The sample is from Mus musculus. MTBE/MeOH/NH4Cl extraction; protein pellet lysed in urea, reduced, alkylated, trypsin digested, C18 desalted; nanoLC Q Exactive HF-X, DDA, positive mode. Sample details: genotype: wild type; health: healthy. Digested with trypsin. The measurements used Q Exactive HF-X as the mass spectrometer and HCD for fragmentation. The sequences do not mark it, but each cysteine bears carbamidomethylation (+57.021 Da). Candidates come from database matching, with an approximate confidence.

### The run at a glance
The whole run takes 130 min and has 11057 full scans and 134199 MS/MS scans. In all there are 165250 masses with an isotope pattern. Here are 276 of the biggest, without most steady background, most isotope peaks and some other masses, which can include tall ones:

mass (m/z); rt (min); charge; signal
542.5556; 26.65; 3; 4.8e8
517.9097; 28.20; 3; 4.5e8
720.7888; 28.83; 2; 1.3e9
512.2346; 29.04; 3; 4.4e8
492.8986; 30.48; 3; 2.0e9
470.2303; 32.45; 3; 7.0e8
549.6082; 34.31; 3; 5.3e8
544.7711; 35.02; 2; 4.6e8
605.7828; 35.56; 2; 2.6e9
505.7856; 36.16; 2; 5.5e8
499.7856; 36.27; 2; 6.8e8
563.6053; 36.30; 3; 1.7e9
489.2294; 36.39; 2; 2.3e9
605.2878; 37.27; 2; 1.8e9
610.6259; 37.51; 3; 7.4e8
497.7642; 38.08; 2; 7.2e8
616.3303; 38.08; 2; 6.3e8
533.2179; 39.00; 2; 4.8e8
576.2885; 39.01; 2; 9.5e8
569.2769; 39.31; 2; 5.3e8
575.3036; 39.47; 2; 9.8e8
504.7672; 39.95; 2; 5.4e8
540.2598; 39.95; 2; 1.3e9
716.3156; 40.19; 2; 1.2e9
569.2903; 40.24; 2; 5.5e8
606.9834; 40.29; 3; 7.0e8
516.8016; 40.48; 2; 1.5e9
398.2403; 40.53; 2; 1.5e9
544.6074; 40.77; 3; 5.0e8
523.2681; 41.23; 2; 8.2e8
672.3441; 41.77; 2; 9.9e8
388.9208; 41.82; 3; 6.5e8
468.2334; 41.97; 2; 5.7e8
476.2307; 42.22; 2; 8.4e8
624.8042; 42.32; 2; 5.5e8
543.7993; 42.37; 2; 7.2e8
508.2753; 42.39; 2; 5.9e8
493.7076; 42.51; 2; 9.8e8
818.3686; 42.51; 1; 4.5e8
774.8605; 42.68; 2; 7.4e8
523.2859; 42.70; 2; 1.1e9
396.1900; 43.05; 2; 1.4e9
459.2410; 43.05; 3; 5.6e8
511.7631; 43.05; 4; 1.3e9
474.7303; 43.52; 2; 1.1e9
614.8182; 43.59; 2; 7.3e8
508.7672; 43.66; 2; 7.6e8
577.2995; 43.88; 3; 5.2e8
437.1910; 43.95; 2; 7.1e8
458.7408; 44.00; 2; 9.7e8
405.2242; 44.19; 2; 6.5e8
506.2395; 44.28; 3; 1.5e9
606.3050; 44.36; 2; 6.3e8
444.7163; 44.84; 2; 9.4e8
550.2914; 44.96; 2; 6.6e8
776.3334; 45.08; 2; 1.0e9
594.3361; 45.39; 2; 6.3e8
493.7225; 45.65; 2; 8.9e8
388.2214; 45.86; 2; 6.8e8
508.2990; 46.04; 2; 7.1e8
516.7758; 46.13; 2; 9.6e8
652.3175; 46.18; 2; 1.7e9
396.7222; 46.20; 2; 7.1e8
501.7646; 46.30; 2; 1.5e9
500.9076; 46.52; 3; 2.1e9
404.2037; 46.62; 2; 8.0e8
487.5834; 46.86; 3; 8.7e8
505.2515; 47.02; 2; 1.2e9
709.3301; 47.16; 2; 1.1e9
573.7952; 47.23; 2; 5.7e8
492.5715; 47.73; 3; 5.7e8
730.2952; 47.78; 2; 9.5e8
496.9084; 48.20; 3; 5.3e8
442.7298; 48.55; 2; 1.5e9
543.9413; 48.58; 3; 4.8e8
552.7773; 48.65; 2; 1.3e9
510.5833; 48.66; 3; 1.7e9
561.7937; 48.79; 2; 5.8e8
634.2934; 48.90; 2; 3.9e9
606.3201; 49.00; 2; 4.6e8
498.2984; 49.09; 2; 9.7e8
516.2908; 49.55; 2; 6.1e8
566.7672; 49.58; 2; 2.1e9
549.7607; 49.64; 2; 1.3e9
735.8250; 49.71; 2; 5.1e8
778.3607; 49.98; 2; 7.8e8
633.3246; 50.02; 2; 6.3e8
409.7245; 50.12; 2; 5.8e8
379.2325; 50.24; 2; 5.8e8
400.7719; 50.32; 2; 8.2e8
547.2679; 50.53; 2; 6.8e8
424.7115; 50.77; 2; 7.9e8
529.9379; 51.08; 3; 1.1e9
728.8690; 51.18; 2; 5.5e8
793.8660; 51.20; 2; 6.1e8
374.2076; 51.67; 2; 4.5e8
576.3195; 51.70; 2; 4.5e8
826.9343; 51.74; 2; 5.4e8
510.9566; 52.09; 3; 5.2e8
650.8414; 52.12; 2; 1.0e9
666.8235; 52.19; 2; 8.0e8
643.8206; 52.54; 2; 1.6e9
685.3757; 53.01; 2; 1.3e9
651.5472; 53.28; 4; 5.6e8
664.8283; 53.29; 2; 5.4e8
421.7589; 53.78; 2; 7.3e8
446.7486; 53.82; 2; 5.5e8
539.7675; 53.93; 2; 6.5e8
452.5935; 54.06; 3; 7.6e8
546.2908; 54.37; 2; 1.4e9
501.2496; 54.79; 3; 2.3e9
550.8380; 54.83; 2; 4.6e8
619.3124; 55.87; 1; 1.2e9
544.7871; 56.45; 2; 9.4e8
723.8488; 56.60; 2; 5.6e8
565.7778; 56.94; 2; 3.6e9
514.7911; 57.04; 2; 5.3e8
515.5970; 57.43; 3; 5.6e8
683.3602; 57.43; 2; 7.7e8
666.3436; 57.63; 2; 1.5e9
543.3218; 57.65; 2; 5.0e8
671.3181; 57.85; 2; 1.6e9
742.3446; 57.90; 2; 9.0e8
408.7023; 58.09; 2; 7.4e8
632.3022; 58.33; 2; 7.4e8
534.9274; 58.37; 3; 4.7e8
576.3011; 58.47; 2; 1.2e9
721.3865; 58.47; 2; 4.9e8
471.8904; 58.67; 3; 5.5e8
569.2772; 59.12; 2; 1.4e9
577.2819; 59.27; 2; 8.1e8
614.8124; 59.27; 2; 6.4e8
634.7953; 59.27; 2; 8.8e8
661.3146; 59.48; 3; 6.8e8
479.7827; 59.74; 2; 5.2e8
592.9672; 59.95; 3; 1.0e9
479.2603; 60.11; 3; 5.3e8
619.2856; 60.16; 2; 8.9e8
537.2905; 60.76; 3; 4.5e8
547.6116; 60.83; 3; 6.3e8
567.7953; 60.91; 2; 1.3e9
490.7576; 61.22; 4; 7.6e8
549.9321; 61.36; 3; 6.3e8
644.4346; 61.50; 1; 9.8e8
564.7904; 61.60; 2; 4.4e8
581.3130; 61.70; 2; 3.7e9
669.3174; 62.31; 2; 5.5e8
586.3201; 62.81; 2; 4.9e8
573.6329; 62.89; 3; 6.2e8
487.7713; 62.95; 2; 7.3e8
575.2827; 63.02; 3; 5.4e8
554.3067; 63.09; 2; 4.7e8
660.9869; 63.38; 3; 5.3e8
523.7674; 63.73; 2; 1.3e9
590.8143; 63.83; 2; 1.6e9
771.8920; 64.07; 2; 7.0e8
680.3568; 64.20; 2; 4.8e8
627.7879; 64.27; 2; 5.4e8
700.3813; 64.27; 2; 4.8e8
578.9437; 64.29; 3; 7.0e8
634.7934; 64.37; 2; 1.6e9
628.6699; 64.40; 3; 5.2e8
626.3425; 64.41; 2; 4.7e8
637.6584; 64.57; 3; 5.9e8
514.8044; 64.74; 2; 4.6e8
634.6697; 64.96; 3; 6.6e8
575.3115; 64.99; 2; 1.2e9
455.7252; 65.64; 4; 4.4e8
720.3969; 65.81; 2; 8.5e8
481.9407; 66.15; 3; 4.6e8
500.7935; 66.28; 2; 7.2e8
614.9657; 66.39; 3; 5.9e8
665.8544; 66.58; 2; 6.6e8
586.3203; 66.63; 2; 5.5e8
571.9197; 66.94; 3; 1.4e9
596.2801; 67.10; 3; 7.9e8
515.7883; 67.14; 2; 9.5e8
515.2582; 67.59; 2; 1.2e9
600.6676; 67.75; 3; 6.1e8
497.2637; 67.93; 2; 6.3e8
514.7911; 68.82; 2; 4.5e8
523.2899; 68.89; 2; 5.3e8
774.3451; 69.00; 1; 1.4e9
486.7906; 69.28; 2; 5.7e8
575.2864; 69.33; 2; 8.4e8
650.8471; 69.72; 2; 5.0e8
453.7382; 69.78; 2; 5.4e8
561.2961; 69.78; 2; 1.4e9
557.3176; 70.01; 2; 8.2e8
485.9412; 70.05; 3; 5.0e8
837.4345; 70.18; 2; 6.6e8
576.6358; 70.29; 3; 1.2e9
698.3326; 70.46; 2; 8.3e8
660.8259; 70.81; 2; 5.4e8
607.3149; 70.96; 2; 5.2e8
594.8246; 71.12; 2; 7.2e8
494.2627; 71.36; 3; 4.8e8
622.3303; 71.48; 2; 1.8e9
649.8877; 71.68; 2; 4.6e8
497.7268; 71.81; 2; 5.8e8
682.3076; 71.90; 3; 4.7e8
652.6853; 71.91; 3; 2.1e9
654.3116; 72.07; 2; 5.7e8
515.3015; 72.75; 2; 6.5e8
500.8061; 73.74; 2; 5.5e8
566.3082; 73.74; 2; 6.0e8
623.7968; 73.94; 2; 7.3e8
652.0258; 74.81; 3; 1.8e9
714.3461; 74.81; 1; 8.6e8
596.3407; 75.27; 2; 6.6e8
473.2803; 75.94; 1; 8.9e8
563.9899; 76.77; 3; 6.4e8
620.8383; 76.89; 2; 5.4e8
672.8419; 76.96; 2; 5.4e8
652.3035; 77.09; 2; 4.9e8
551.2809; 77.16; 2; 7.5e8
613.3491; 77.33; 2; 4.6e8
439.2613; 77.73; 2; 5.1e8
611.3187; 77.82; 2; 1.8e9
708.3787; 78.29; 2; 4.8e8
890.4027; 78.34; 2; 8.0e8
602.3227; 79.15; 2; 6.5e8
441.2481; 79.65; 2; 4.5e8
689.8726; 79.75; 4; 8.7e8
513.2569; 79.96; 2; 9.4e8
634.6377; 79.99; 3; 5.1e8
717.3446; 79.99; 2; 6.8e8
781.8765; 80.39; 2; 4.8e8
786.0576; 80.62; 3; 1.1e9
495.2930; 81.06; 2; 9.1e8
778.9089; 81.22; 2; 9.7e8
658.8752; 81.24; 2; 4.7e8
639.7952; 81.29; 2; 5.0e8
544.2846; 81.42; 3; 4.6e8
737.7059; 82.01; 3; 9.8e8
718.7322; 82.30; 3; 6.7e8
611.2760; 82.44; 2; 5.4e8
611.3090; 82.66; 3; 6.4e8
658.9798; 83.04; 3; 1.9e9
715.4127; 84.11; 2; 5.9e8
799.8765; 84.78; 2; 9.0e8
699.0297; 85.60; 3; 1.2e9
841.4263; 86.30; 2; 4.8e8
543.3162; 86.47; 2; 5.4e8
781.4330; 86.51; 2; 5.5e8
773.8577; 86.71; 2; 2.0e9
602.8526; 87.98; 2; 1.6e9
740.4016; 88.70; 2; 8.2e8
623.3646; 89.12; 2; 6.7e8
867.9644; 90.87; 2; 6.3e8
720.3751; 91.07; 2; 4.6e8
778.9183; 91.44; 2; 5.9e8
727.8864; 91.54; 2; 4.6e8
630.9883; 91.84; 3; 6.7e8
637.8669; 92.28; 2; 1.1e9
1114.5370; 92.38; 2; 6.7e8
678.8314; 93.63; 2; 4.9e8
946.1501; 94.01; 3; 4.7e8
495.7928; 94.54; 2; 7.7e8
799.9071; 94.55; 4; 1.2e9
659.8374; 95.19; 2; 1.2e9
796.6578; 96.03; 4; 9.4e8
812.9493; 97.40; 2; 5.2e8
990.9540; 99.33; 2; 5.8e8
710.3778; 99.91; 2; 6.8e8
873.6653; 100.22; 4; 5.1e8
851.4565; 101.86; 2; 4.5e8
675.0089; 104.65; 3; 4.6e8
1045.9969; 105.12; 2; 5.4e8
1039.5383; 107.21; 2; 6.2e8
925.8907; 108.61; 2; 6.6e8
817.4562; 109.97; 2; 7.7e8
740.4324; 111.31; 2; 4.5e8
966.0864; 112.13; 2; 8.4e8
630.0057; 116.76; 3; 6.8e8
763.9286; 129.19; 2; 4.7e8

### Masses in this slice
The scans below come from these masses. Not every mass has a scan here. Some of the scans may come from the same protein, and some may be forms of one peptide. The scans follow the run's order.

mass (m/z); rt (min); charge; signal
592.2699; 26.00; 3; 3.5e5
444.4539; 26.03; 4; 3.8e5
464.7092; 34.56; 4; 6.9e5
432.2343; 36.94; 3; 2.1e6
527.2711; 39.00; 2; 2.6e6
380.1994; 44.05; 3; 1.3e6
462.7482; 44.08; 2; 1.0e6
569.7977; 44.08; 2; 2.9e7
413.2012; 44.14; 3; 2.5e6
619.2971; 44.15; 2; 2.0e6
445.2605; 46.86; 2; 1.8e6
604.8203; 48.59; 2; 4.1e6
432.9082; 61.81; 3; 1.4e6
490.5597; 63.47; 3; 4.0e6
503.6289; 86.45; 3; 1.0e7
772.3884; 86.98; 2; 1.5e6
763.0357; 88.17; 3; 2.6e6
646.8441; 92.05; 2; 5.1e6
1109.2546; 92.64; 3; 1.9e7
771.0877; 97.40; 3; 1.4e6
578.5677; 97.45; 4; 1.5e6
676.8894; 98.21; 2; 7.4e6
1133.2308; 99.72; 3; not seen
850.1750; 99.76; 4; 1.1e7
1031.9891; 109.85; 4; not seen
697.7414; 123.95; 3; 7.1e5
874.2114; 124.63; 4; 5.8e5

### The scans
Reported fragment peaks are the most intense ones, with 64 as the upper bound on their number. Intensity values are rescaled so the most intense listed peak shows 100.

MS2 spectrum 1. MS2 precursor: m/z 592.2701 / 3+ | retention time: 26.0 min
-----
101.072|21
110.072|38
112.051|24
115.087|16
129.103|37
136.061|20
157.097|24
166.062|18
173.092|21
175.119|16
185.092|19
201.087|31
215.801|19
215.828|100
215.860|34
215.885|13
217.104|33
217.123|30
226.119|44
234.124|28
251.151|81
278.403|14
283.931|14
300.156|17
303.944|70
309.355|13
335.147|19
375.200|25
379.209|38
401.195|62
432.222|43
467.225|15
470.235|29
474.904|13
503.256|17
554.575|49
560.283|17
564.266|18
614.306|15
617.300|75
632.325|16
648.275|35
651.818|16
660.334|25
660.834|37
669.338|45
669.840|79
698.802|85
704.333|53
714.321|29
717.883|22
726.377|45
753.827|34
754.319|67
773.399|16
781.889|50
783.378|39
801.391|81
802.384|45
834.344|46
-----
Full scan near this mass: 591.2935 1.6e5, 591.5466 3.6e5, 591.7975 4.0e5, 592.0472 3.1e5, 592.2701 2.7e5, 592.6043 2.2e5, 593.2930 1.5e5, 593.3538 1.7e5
Potential peptides:
1. IHQPQAHEGEPSECR	0.90
From: Papilin (Papln, Q9EPX2)
Ions assigned:
y1 175.119
y2 335.147
y5 648.275
y7 834.344
y12 2+ 698.802
y14 3+ 554.575
b2 251.151
b3 379.209
b10 2+ 564.266
y13-H2O 2+ 753.827
y13-NH3 2+ 754.319
imm Q 101.072
imm H 110.072

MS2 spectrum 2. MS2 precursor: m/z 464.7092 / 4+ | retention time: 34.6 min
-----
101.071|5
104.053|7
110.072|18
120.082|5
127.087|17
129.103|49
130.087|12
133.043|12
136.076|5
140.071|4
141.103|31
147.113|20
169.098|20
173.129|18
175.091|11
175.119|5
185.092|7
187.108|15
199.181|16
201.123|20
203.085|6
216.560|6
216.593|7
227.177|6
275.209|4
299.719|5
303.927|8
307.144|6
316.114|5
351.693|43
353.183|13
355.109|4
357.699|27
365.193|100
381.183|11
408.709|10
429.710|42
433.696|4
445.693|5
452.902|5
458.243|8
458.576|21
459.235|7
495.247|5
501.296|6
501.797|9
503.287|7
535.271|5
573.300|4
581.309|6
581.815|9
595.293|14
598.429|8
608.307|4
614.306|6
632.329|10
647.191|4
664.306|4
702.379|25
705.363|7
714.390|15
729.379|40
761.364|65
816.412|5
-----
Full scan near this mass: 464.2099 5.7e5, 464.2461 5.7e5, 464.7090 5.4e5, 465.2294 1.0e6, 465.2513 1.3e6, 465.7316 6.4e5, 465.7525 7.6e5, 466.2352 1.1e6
Potential peptides:
1. NCNFHHGFHPTTVCK	0.90
From: Mothers against decapentaplegic homolog 5 (Smad5, P97454)
Ions assigned:
y1 147.113
y2 307.144
y5 608.307
y6 705.363
y6 2+ 353.183
y8 2+ 495.247
y1-H2O 129.103
y1-NH3 130.087
imm H 110.072
imm F 120.082
imm C(cam) 133.043
Probably mixed in: LSPEEVQK, charge 2, m/z 465.25; its peaks: b2 201.123, y4 503.287, y5 632.329, y6 729.379, y7 816.412

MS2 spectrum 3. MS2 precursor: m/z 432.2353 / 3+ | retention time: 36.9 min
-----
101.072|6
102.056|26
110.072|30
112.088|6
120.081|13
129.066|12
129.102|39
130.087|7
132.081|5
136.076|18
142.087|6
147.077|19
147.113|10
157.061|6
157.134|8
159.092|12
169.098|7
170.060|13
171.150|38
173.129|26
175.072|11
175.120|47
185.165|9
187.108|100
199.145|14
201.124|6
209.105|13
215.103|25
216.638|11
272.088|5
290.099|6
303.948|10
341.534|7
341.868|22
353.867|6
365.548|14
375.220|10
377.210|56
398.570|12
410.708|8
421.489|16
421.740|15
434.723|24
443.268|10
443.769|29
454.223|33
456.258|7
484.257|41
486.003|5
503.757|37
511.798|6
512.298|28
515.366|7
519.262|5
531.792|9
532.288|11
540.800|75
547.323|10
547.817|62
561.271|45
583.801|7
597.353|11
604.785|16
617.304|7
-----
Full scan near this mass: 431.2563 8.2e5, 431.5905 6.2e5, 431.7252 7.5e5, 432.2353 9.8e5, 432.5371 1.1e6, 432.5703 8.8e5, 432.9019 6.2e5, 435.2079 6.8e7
Potential peptides:
1. DVLVDHEGVRR	0.98
From: Queuosine 5'-phosphate N-glycosylase/hydrolase (QNG1, G3X8U3)
Ions assigned:
y1 175.120
y6 2+ 377.210
y7 2+ 434.723
y8 2+ 484.257
y9 2+ 540.800
b2 215.103
y9-H2O 2+ 531.792
y9-NH3 2+ 532.288
a2 187.108
imm E 102.056
imm H 110.072
imm R-NH3 112.088

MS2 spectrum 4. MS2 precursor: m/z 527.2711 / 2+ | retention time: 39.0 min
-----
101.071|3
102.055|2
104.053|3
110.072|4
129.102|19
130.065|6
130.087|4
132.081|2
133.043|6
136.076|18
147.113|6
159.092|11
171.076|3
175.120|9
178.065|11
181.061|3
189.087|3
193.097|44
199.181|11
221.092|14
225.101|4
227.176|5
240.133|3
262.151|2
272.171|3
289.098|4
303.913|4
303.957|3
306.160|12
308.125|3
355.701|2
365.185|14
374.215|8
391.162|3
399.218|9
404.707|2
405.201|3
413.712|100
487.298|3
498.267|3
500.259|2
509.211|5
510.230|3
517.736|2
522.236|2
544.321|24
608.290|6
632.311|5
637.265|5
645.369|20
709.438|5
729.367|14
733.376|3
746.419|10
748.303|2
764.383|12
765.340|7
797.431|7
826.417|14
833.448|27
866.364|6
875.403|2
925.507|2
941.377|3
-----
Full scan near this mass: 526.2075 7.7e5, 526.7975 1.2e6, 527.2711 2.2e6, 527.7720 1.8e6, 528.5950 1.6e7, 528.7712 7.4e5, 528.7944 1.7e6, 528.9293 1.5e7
Potential peptides:
1. GYSTTGLAQR	0.99
From: Choline transporter-like protein 4 (Slc44a4, Q91VA1)
Ions assigned:
y1 175.120
y3 374.215
y4 487.298
y5 544.321
y6 645.369
y7 746.419
y8 833.448
b2 221.092
b3 308.125
b4-H2O 391.162
a2 193.097
imm Q 101.071
imm Y 136.076

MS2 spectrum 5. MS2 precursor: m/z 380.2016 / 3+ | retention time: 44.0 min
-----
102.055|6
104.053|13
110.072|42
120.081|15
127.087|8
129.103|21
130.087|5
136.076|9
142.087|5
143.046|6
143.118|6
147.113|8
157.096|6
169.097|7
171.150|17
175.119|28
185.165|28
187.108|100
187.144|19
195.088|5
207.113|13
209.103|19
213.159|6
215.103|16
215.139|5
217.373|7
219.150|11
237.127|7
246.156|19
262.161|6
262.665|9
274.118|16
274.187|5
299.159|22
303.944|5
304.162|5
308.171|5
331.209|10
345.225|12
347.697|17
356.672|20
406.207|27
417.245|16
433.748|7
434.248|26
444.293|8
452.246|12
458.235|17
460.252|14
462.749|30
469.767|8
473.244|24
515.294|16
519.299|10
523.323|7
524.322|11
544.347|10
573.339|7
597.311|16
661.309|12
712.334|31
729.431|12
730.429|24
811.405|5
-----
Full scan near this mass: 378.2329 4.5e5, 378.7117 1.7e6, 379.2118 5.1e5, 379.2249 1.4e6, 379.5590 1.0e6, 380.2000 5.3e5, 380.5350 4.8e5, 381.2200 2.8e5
Relative to scan 3, this peptide measures about 156.10 Da lighter. Recurring here: that scan's b2 and y1. Shifted by that mass, divided by the ion's charge: that scan's y6 2+ to 299.159 (y5 2+ here), y7 2+ to 356.672 (y6 2+ here), y8 2+ to 406.207 (y7 2+ here), y9 2+ to 462.749 (y8 2+ here).
Potential peptides:
1. DVLVDHEGVR	0.99
From: Queuosine 5'-phosphate N-glycosylase/hydrolase (QNG1, G3X8U3)
Ions assigned:
y1 175.119
y2 274.187
y3 331.209
y4 460.252
y5 597.311
y5 2+ 299.159
y6 712.334
y6 2+ 356.672
y7 811.405
y7 2+ 406.207
y8 2+ 462.749
b2 215.103
a2 187.108
imm E 102.055
imm H 110.072
Probably mixed in: VVAHGVEVAVR, charge 3, m/z 379.22; its peaks: y3 345.225, y4 444.293, y5 573.339, y7 729.431

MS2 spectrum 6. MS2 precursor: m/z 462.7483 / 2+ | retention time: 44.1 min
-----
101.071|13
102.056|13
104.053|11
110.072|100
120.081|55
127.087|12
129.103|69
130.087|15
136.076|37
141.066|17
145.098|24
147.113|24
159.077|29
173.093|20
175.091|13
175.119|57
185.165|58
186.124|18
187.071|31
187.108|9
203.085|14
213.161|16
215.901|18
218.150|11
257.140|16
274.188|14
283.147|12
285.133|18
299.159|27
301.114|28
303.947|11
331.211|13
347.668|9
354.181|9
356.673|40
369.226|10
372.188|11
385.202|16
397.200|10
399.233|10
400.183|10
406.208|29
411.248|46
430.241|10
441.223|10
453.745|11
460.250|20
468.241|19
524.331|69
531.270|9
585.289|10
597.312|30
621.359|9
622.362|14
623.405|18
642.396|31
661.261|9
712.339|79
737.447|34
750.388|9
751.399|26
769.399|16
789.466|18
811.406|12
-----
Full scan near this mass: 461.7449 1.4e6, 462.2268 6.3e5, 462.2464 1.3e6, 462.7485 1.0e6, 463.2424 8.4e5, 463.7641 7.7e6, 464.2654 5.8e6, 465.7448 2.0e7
Compared with scan 5, the neutral mass is about 214.10 Da lighter. The two peak together, so the shorter may have broken off the longer in the ion source. Shared peaks include scan 5's y3, y4, y5, y5 2+, y6, y6 2+, y7 and y7 2+.
Potential peptides:
1. LVDHEGVR	0.99
From: Queuosine 5'-phosphate N-glycosylase/hydrolase (QNG1, G3X8U3)
Ions assigned:
y1 175.119
y2 274.188
y3 331.211
y4 460.250
y5 597.312
y5 2+ 299.159
y6 712.339
y6 2+ 356.673
y7 811.406
y7 2+ 406.208
b2 213.161
y6-H2O 2+ 347.668
y7-H2O 2+ 397.200
a2 185.165
p-H2O 2+ 453.745
imm E 102.056
imm H 110.072

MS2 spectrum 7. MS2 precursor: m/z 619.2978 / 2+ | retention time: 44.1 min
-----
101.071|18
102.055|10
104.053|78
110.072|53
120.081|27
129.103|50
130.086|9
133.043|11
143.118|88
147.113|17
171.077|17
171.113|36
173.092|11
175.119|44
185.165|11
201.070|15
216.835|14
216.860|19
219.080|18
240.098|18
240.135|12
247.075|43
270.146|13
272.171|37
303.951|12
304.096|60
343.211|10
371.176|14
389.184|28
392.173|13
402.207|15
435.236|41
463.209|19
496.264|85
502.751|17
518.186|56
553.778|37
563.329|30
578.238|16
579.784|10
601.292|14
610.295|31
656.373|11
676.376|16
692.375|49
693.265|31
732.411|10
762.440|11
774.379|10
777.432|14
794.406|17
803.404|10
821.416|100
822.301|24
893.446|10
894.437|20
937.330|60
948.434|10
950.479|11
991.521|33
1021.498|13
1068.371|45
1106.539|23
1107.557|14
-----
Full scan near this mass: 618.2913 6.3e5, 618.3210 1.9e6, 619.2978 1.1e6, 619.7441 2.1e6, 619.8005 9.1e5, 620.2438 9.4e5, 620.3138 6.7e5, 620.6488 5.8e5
Potential peptides:
1. MDGIEEKYPR	0.99
From: FAS-associated death domain protein (Fadd, Q61160)
Ions assigned:
y1 175.119
y2 272.171
y3 435.236
y4 563.329
y5 692.375
y6 821.416
y8 991.521
y8 2+ 496.264
y9 1106.539
y9 2+ 553.778
b2 247.075
b3 304.096
y6-H2O 803.404
y6-H2O 2+ 402.207
a2 219.080
p-H2O 2+ 610.295
imm E 102.055
imm M 104.053
Probably mixed in: GIMDEDDACGR, charge 2, m/z 619.74; its peaks: b2 171.113, y3 392.173, y4 463.209, y5 578.238, y6 693.265, y7 822.301, y8 937.330, y9 1068.371

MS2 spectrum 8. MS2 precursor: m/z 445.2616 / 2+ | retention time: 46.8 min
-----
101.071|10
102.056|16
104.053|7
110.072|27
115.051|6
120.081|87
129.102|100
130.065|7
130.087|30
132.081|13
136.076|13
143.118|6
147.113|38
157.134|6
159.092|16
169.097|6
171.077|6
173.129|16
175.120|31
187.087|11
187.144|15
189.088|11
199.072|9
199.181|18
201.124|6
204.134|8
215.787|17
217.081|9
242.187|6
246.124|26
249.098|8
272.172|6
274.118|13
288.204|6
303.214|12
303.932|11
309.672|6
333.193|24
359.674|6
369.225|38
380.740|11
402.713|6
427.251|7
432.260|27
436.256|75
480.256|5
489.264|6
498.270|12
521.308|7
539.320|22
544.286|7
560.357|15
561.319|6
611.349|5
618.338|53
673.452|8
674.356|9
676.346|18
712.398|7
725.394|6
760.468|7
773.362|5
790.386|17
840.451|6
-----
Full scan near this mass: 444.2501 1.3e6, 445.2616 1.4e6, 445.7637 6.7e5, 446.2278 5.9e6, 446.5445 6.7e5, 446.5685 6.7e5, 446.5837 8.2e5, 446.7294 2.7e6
Potential peptides:
1. ESLKVWK	0.99
From: FAS-associated death domain protein (Fadd, Q61160)
Ions assigned:
y1 147.113
y2 333.193
y3 432.260
y4 560.357
y5 673.452
y6 760.468
y6 2+ 380.740
b2 217.081
y1-H2O 129.102
y1-NH3 130.087
y4-NH3 2+ 272.172
b2-H2O 199.072
b5-H2O 539.320
b6-H2O 725.394
a1 102.056
a2 189.088
p-H2O 2+ 436.256
imm W 159.092

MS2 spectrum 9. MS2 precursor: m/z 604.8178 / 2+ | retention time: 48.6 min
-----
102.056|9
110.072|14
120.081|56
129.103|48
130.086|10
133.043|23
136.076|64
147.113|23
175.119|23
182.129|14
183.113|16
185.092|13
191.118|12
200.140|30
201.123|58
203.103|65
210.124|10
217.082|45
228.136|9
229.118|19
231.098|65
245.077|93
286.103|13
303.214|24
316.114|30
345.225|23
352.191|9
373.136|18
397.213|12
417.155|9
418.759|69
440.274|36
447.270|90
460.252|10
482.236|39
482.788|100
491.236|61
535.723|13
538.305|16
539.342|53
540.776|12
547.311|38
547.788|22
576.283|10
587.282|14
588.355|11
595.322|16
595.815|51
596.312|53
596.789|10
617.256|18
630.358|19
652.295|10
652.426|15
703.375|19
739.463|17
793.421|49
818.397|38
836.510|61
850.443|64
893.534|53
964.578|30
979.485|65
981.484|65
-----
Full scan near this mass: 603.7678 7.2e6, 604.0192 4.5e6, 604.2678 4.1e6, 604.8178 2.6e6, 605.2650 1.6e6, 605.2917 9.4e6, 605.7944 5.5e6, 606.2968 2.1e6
Potential peptides:
1. QVSTYQEVVR	0.90
From: Epsilon-sarcoglycan (Sgce, O70258)
Ions assigned:
y1 175.119
y5 630.358
y6 793.421
y6 2+ 397.213
y8 981.484
b2 228.136
b2-H2O 210.124
a2 200.140
p-H2O 2+ 595.815
p-NH3 2+ 596.312
imm E 102.056
imm Y 136.076
Probably mixed in: TEEGPTLSYGR, charge 2, m/z 605.29; its peaks: b2 231.098, y4 482.236, y5 595.322, y8 850.443, y9 979.485

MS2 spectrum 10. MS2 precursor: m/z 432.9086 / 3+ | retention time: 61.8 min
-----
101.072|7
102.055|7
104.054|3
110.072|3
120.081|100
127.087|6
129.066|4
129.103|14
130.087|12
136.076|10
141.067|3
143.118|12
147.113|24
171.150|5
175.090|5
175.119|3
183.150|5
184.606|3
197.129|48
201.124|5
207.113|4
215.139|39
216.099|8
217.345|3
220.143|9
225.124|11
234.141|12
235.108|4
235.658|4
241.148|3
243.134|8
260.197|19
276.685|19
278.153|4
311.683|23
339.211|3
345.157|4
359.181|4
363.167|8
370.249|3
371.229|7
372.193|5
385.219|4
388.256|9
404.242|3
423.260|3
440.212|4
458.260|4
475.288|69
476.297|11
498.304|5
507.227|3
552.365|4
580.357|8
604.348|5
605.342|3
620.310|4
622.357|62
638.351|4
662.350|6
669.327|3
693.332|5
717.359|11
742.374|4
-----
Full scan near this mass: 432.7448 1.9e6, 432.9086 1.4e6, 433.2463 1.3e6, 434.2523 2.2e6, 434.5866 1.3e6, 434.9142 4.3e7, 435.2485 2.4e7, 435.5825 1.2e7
Potential peptides:
1. GGRVPLPINDMK	0.90
From: Epsilon-sarcoglycan (Sgce, O70258)
Ions assigned:
y1 147.113
y2 278.153
y4 507.227
y5 620.310
y6 717.359
y6 2+ 359.181
b5 2+ 234.141
b6 580.357
b7 2+ 339.211
y1-H2O 129.103
y1-NH3 130.087
a6 552.365
imm M 104.054

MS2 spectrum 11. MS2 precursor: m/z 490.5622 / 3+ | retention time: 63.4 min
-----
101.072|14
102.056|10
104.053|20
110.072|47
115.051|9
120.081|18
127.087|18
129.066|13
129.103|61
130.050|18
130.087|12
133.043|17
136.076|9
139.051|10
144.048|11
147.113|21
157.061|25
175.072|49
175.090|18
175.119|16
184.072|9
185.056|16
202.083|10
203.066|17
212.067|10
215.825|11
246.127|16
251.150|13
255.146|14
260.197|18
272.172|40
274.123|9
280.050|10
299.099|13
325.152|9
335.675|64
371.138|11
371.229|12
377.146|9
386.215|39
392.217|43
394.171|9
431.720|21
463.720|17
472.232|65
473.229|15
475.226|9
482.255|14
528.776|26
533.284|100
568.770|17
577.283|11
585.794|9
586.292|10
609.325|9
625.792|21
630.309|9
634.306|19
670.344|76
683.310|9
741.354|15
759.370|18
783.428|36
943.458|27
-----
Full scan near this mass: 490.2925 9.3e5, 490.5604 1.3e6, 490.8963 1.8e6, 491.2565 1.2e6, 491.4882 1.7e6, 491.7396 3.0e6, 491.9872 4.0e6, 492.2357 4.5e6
Potential peptides:
1. DSNN(-17.03)LCLHFNPR	0.35
2. something unlisted	0.65
From: Galectin-1 (Lgals1, P16045), if the peptide is right
Ions assigned:
y1 175.119
y2 272.172
y3 386.215
y4 533.284
y5 670.344
y5 2+ 335.675
y6 783.428
y6 2+ 392.217
y7 943.458
y7 2+ 472.232
y8 2+ 528.776
y9 2+ 577.283
y10 2+ 634.306
b2 203.066
y2-NH3 255.146
y7-NH3 2+ 463.720
y9-NH3 2+ 568.770
y10-NH3 2+ 625.792
b2-H2O 185.056
b3-H2O 299.099
a2 175.072
internal-NN(-17.03)-CO 184.072
internal-SN 202.083
internal-NN(-17.03) 212.067
internal-LC-CO 246.127
internal-LH 251.150
internal-LC 274.123
internal-NN(-17.03)L 325.152
internal-N(-17.03)LC 371.138
imm H 110.072
imm F 120.081
imm C(cam) 133.043

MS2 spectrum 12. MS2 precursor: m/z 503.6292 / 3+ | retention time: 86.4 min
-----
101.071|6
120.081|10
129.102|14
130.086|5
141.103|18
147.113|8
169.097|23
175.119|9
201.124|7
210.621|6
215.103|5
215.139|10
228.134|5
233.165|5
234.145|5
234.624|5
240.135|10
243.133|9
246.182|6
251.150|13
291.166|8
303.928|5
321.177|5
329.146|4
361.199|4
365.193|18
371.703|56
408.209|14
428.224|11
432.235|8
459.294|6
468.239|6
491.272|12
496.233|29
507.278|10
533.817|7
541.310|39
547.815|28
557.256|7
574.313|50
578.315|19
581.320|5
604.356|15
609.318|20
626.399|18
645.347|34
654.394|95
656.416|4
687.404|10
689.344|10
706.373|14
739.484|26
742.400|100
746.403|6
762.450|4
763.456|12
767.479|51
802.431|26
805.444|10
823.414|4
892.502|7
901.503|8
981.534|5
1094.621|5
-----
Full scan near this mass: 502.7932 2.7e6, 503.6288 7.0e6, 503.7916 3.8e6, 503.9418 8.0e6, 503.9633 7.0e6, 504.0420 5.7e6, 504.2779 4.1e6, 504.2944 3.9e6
Potential peptides:
1. RAAELLLPAAAAWR	0.99
From: Queuosine 5'-phosphate N-glycosylase/hydrolase (QNG1, G3X8U3)
Ions assigned:
y1 175.119
y2 361.199
y3 432.235
y5 574.313
y6 645.347
y7 742.400
y7 2+ 371.703
b4 428.224
b5 541.310
b6 654.394
b7 767.479
a6 626.399
a7 739.484
internal-PA-CO 141.103
internal-PA 169.097
internal-EL-CO 215.139
internal-PAA 240.135
internal-EL 243.133
Probably mixed in: LHNMIVDLDNVVK, charge 3, m/z 503.94; its peaks: y1 147.113, y2 246.182, b2 251.150, b3 365.193, y4 459.294, b4 496.233, b5 609.318, y6 687.404, y7 802.431, b7 823.414, y8 901.503

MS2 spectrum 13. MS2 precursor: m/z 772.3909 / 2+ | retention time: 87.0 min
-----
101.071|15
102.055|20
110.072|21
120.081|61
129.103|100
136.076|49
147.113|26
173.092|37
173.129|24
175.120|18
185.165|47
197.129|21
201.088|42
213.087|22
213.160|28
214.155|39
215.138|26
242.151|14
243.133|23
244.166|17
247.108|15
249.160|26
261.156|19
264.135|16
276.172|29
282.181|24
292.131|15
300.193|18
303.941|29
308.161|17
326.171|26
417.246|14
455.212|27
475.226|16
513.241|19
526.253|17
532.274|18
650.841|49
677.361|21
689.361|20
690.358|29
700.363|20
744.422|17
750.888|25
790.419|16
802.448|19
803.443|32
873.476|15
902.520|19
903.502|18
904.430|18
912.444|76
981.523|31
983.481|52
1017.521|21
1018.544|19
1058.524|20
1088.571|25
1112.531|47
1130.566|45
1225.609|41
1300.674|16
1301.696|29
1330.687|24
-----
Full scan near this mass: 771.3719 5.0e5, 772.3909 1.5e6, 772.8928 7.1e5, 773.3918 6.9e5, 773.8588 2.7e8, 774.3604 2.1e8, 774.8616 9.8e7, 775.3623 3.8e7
Potential peptides:
1. FK(+43.01)LEAPDADELPR	0.70
2. (+43.01)-FKLEAPDADELPR	0.15
3. something unlisted	0.15
From: Aconitate hydratase, mitochondrial (Aco2, Q99KI0)
Ions assigned (best match):
y1 175.120
y6 700.363
y8 912.444
y9 983.481
y10 1112.531
y11 1225.609
imm E 102.055
imm F 120.081

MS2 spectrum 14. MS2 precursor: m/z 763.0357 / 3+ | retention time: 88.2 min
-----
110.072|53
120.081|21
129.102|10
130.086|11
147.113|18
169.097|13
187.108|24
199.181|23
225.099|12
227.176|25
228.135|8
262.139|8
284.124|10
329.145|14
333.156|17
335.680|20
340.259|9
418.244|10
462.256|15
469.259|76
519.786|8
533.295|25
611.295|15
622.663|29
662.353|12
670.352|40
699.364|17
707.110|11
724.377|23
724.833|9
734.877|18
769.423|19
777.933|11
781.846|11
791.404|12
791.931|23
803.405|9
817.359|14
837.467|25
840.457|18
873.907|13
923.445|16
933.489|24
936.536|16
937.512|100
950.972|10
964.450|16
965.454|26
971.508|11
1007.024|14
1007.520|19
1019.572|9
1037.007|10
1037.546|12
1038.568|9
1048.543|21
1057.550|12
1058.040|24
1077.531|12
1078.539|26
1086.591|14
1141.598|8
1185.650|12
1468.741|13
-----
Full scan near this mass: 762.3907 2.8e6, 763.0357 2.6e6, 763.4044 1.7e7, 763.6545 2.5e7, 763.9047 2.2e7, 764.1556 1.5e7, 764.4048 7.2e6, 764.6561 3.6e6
Potential peptides:
1. DVGGIVLAN(+0.98)ACGPCIGQWDRK	0.40
2. DVGGIVLANACGPCIGQ(+0.98)WDRK	0.25
3. something unlisted	0.35
From: Aconitate hydratase, mitochondrial (Aco2, Q99KI0), if the peptide is right
Ions assigned (best match):
y1 147.113
y3 418.244
y13 2+ 781.846
y14 2+ 817.359
y15 2+ 873.907
y16 2+ 923.445
y19 2+ 1037.007
b4 329.145
b9 840.457
y1-H2O 129.102
y1-NH3 130.086
y20-H2O 2+ 1077.531
a2 187.108

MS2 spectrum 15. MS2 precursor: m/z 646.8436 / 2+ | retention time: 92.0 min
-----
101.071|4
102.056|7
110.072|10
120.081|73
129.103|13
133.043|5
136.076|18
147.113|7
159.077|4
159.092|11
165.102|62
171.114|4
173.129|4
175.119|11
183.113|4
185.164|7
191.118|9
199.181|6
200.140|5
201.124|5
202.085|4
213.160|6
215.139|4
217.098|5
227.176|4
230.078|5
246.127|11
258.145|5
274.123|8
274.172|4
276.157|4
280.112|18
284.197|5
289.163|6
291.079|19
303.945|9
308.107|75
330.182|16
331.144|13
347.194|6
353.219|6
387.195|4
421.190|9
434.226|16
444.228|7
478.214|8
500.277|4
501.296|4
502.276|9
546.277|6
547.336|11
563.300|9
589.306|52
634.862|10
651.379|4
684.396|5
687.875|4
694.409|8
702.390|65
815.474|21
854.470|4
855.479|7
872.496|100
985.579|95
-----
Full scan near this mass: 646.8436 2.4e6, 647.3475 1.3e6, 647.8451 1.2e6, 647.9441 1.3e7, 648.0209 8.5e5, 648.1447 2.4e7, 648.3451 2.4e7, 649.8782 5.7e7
Potential peptides:
1. FCLGLLSNVNR	0.99
From: Mothers against decapentaplegic homolog 5 (Smad5, P97454) (or a close relative)
Ions assigned:
y1 175.119
y2 289.163
y4 502.276
y5 589.306
y6 702.390
y7 815.474
y8 872.496
y9 985.579
b2 308.107
b3 421.190
b4 478.214
a2 280.112
internal-LG 171.114
internal-LS-CO 173.129
internal-LS-H2O 183.113
internal-LL-CO 199.181
internal-LS 201.124
internal-LL 227.176
internal-CL-CO 246.127
internal-CL 274.123
internal-LGL 284.197
internal-CLG 331.144
internal-CLGL 444.228
imm F 120.081
imm C(cam) 133.043

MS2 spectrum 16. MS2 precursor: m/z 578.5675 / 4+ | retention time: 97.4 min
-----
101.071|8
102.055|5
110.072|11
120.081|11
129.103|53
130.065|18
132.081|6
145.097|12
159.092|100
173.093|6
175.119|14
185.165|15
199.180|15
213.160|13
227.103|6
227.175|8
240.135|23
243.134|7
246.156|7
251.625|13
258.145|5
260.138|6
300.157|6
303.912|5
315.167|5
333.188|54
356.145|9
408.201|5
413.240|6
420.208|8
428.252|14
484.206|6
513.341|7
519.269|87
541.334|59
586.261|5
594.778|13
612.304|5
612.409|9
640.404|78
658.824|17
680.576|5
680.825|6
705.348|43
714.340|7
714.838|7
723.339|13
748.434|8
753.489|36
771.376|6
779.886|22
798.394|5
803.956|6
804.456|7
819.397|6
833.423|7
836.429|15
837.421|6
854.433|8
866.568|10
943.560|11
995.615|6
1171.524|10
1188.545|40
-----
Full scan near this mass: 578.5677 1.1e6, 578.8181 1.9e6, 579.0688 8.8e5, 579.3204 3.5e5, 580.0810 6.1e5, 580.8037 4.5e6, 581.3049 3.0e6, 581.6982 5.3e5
Potential peptides:
1. KGELLVIIEKPEEQWWSAR	0.99
From: Crk-like protein (Crkl, P47941)
Ions assigned:
y1 175.119
y2 246.156
y3 333.188
y4 519.269
y4 2+ 260.138
y5 705.348
y9 1188.545
y9 2+ 594.778
y10 2+ 658.824
y11 2+ 723.339
y12 2+ 779.886
y13 2+ 836.429
b3 315.167
b4 428.252
b5 541.334
b6 640.404
b7 753.489
b8 866.568
b9 995.615
b14 2+ 803.956
y4-NH3 2+ 251.625
y6-H2O 2+ 408.201
y9-NH3 1171.524
y9-NH3 2+ 586.261
y11-H2O 2+ 714.340
y11-NH3 2+ 714.838
y12-NH3 2+ 771.376
a5 513.341
a6 612.409
internal-LV-CO 185.165
internal-LL-CO 199.180
internal-LV 213.160
internal-PE 227.103
internal-LL 227.175
internal-EK-H2O 240.135
internal-EL 243.134
internal-EK 258.145
internal-GEL 300.157
internal-PEE 356.145
internal-GELL 413.240
internal-PEEQ 484.206
imm Q 101.071
imm E 102.055
imm W 159.092
b14 2+ isotope 804.456

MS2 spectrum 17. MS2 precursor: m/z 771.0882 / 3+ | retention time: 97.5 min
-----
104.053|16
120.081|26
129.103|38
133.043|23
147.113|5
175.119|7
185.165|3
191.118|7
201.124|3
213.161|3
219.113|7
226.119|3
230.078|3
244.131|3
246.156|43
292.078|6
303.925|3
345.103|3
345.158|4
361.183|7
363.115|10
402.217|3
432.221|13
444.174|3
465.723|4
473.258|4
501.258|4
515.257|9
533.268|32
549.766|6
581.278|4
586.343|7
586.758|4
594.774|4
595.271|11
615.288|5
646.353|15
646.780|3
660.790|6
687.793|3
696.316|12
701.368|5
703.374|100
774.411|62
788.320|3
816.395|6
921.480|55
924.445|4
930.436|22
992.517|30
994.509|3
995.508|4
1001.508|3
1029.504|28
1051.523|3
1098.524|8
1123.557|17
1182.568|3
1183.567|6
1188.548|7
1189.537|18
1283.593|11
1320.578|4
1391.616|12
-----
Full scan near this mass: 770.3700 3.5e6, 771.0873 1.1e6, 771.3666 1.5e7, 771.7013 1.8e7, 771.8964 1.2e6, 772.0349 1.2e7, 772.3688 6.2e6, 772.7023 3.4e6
The same neutral mass as scan 16, at another charge and at about the same time. The peaks in common include that scan's y1, y2, y9 and y9 2+.
Potential peptides:
1. KGELLVIIEKPEEQWWSAR	0.60
2. something unlisted	0.40
From: Crk-like protein (Crkl, P47941), if the peptide is right
Ions assigned:
y1 175.119
y2 246.156
y9 1188.548
y9 2+ 594.774
y4-H2O 501.258
y6-NH3 816.395

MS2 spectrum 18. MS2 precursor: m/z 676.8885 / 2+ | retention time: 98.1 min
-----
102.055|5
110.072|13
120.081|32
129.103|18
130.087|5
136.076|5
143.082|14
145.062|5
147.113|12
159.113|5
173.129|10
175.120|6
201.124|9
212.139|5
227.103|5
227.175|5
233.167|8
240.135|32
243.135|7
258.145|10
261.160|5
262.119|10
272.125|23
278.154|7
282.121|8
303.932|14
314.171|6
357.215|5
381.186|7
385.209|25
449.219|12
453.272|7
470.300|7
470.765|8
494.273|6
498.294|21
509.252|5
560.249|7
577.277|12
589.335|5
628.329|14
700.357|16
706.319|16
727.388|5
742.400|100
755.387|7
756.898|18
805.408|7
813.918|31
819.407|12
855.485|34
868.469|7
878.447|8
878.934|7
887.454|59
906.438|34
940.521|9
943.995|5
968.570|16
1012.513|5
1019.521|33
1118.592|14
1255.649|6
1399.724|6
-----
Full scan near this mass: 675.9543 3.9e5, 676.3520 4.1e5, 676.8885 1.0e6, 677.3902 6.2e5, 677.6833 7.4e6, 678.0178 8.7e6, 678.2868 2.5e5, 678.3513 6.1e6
Against scan 12, the neutral mass is about 156.10 Da lighter. The peaks in common include scan 12's y1 and y7. Moved by the same mass: scan 12's b4 to 272.125 (b3 here), b5 to 385.209 (b4 here), b6 to 498.294 (b5 here).
Potential peptides:
1. AAELLLPAAAAWR	0.99
From: Queuosine 5'-phosphate N-glycosylase/hydrolase (QNG1, G3X8U3)
Ions assigned:
y1 175.120
y7 742.400
y8 855.485
y9 968.570
b2 143.082
b3 272.125
b4 385.209
b5 498.294
a4 357.215
a5 470.300
internal-PAA 240.135
internal-AEL 314.171
imm E 102.055
Probably mixed in: GSIFNLGSHVLSLEQGNMK, charge 3, m/z 677.68; its peaks: b2 145.062, y1 147.113, b3 258.145, y2 278.154, y4 449.219, y5 577.277, y6 706.319, y7 819.407, y8 906.438, y9 1019.521, y10 1118.592, y11 1255.649

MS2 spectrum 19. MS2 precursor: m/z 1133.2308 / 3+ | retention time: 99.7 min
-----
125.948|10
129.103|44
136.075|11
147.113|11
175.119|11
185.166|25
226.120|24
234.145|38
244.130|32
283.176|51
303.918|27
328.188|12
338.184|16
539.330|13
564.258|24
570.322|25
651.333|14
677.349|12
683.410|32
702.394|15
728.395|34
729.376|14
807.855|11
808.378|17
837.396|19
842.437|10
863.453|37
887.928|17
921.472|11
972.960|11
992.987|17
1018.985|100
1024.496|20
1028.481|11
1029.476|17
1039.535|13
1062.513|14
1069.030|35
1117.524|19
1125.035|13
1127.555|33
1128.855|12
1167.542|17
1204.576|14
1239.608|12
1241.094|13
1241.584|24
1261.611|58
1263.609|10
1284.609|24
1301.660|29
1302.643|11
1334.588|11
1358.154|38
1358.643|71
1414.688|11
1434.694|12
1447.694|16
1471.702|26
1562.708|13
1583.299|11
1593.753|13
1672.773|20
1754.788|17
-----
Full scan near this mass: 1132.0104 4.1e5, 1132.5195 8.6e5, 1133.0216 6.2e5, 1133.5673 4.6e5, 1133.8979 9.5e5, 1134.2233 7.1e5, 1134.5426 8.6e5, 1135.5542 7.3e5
Potential peptides:
1. LVDKNIFSFYLNRDPEGQPGGELMLGGTDSK	0.99
From: Cathepsin D (Ctsd, P18242)
Ions assigned:
y1 147.113
y2 234.145
y6 564.258
y7 677.349
y8 808.378
y9 921.472
y13 1261.611
y17 1672.773
y20 2+ 1029.476
y22 2+ 1167.542
y23 2+ 1241.094
y24 2+ 1284.609
y25 2+ 1358.154
y26 2+ 1414.688
y27 2+ 1471.702
y29 3+ 1062.513
b3 328.188
b5 570.322
b6 683.410
b14 2+ 863.453
b18 2+ 1069.030
y1-H2O 129.103
a2 185.166
p-NH3 3+ 1127.555
imm Y 136.075

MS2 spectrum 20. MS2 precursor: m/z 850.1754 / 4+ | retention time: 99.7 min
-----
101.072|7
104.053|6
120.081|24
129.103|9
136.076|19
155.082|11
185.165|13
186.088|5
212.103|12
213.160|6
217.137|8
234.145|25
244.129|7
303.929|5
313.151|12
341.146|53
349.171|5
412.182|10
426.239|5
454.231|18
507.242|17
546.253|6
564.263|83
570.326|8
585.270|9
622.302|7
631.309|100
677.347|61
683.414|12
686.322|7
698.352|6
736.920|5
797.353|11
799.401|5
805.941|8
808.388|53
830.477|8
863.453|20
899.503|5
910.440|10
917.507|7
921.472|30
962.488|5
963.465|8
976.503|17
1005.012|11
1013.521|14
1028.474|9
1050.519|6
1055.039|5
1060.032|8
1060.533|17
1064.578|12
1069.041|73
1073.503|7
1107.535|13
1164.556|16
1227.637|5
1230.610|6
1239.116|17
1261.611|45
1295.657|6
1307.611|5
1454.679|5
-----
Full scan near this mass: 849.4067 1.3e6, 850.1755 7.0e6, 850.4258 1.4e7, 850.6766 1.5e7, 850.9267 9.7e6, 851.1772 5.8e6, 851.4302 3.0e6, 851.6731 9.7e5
The same neutral mass as scan 19, at another charge and at about the same time. The peaks in common include that scan's b14 2+, b18 2+, y2, y6, y7, y8, y9 and y13.
Potential peptides:
1. LVDKNIFSFYLNRDPEGQPGGELMLGGTDSK	0.99
From: Cathepsin D (Ctsd, P18242)
Ions assigned:
y2 234.145
y3 349.171
y5 507.242
y6 564.263
y7 677.347
y8 808.388
y9 921.472
y10 1050.519
y11 1107.535
y12 1164.556
y13 1261.611
y13 2+ 631.309
b2 213.160
b5 570.326
b6 683.414
b7 830.477
b8 917.507
b9 1064.578
b10 1227.637
b13 2+ 805.941
b14 2+ 863.453
b16 2+ 976.503
b17 2+ 1005.012
b18 2+ 1069.041
b22 2+ 1239.116
b23 2+ 1295.657
y1-H2O 129.103
y6-H2O 546.253
y13-H2O 2+ 622.302
y19-H2O 2+ 963.465
b8-H2O 899.503
b18-H2O 2+ 1060.032
b18-NH3 2+ 1060.533
a2 185.165
internal-PG 155.082
internal-GQ 186.088
internal-PGG 212.103
internal-DK 244.129
internal-PGGE 341.146
internal-PEGQ 412.182
internal-PGGEL 454.231
internal-PGGELM 585.270
imm Q 101.072
imm M 104.053
imm F 120.081
imm Y 136.076

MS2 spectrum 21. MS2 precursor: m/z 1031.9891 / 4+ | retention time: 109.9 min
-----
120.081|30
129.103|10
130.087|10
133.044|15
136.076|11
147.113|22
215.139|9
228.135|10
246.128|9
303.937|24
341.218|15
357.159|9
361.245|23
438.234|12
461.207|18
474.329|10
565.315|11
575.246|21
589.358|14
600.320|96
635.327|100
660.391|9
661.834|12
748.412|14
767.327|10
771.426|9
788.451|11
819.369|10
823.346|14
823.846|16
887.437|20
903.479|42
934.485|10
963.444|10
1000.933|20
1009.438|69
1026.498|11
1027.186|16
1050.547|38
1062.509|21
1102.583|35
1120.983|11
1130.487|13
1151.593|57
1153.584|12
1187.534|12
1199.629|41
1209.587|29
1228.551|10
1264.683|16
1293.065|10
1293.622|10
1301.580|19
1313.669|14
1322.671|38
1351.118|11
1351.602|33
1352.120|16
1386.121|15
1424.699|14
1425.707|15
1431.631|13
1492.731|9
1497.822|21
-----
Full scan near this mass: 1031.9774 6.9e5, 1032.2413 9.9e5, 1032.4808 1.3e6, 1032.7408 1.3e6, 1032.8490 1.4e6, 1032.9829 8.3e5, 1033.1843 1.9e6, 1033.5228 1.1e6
Potential peptides:
1. EDGTW(+31.99)GTEHREPAFPFQPGSITEVCITFDQADLTIK	0.30
2. something unlisted	0.70
From: Galectin-1 (Lgals1, P16045), if the peptide is right
Ions assigned:
y1 147.113
y3 361.245
y4 474.329
y5 589.358
y6 660.391
y7 788.451
y8 903.479
y9 1050.547
y10 1151.593
y11 1264.683
y12 1424.699
b14 2+ 823.346
b17 2+ 1009.438
b23 2+ 1301.580
b24 2+ 1351.118
y1-H2O 129.103
y1-NH3 130.087
y7-NH3 771.426
b17-NH3 2+ 1000.933
b20-H2O 2+ 1120.983
b22-NH3 2+ 1228.551
b23-NH3 2+ 1293.065
imm F 120.081
imm C(cam) 133.044
b14 2+ isotope 823.846
y12 isotope 1425.707

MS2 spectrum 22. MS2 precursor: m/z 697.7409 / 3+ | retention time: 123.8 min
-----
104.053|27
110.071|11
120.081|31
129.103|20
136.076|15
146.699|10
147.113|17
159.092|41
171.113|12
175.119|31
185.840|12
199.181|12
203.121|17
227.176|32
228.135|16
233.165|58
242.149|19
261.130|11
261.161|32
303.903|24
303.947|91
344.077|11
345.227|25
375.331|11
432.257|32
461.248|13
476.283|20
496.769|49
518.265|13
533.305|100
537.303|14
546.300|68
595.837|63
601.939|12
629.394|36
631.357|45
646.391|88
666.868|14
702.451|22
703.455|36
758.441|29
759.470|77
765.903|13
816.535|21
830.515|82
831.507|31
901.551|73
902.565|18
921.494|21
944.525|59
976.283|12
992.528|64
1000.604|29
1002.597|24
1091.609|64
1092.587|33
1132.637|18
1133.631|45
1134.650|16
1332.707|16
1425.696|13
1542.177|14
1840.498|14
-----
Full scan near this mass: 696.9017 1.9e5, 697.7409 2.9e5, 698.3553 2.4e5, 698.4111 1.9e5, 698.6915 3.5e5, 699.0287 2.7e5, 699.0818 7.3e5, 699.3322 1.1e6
Potential peptides:
1. LLWHGTNVAVVAAILTSGLR	0.99
From: Protein mono-ADP-ribosyltransferase PARP3 (Parp3, Q3ULW8)
Ions assigned:
y1 175.119
y3 345.227
y4 432.257
y5 533.305
y6 646.391
y7 759.470
y8 830.515
y9 901.551
y10 1000.604
b2 227.176
b8 921.494
b8 2+ 461.248
b9 992.528
b9 2+ 496.769
b10 1091.609
b10 2+ 546.300
b11 2+ 595.837
b12 2+ 631.357
b13 2+ 666.868
b10-H2O 2+ 537.303
a2 199.181
internal-VA 171.113
internal-VAA 242.149
imm H 110.071
imm W 159.092

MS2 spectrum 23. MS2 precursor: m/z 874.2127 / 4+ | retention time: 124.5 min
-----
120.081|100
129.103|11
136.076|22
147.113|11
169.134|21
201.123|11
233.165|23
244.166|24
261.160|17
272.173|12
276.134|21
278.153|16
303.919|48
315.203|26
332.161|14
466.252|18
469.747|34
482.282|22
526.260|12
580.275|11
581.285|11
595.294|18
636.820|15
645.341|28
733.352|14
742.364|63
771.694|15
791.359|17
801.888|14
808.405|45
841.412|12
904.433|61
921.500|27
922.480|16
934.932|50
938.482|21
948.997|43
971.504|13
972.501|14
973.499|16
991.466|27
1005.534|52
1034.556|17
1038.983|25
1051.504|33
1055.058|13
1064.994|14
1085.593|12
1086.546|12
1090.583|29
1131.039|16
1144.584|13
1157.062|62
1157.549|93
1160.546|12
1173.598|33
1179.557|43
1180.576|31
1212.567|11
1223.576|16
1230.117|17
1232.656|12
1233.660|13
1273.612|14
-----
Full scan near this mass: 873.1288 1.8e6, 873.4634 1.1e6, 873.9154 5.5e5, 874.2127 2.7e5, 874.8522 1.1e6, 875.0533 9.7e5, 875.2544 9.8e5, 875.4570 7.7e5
Potential peptides:
1. DLNSYLEDKVYLAGHNITLADILLYYGLHR with an M+1 precursor	0.60
2. something unlisted	0.40
From: Eukaryotic translation elongation factor 1 epsilon-1 (Eef1e1, Q9D1M4), if the peptide is right
Ions assigned:
y4 482.282
y5 645.341
y6 808.405
y7 921.500
b17 2+ 973.499
b21 2+ 1173.598
b22 2+ 1230.117
b10-NH3 1160.546
b10-H2O 2+ 580.275
a2 201.123
imm Y 136.076

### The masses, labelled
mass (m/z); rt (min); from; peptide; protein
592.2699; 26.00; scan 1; IHQPQAHEGEPSECR; Papln
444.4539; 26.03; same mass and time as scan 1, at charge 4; IHQPQAHEGEPSECR; Papln
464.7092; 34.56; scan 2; NCNFHHGFHPTTVCK; Smad5
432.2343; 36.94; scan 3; DVLVDHEGVRR; QNG1
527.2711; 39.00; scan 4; GYSTTGLAQR; Slc44a4
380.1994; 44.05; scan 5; DVLVDHEGVR; QNG1
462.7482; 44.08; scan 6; LVDHEGVR; QNG1
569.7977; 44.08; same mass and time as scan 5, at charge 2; DVLVDHEGVR; QNG1
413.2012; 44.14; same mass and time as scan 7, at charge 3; MDGIEEKYPR; Fadd
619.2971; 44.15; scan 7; MDGIEEKYPR; Fadd
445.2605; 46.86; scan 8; ESLKVWK; Fadd
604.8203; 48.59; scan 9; QVSTYQEVVR; Sgce
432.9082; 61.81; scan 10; GGRVPLPINDMK; Sgce
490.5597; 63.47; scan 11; DSNN(-17.03)LCLHFNPR (only a guess); Lgals1, if the peptide is right
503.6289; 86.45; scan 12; RAAELLLPAAAAWR; QNG1
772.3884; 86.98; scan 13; FK(+43.01)LEAPDADELPR (site uncertain); Aco2
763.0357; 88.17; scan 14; DVGGIVLAN(+0.98)ACGPCIGQWDRK (only a guess); Aco2, if the peptide is right
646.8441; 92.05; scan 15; FCLGLLSNVNR; Smad5 (or a close relative)
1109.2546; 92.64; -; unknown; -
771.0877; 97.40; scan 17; KGELLVIIEKPEEQWWSAR (uncertain); Crkl, if the peptide is right
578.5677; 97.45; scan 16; KGELLVIIEKPEEQWWSAR; Crkl
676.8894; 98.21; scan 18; AAELLLPAAAAWR; QNG1
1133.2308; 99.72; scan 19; LVDKNIFSFYLNRDPEGQPGGELMLGGTDSK; Ctsd
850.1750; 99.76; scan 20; LVDKNIFSFYLNRDPEGQPGGELMLGGTDSK; Ctsd
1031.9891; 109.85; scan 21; EDGTW(+31.99)GTEHREPAFPFQPGSITEVCITFDQADLTIK (only a guess); Lgals1, if the peptide is right
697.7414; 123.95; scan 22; LLWHGTNVAVVAAILTSGLR; Parp3
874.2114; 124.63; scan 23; DLNSYLEDKVYLAGHNITLADILLYYGLHR with an M+1 precursor (uncertain); Eef1e1, if the peptide is right

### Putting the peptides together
- Scans 2 and 15: 2 peptides of Mothers against decapentaplegic homolog 5 (Smad5, P97454). These scans cover residues 309-319 and 359-373 of its 465 residues. 1 of the peptides could also come from a close relative.
- Scans 3, 5, 6, 12 and 18: 5 peptides of Queuosine 5'-phosphate N-glycosylase/hydrolase (QNG1, G3X8U3). These scans cover residues 20-43 of its 338 residues.
- Scans 7 and 8: 2 peptides of FAS-associated death domain protein (Fadd, Q61160). These scans cover residues 126-135 and 143-149 of its 205 residues.
- Scans 9 and 10: 2 peptides of Epsilon-sarcoglycan (Sgce, O70258). These scans cover residues 208-219 and 281-290 of its 437 residues.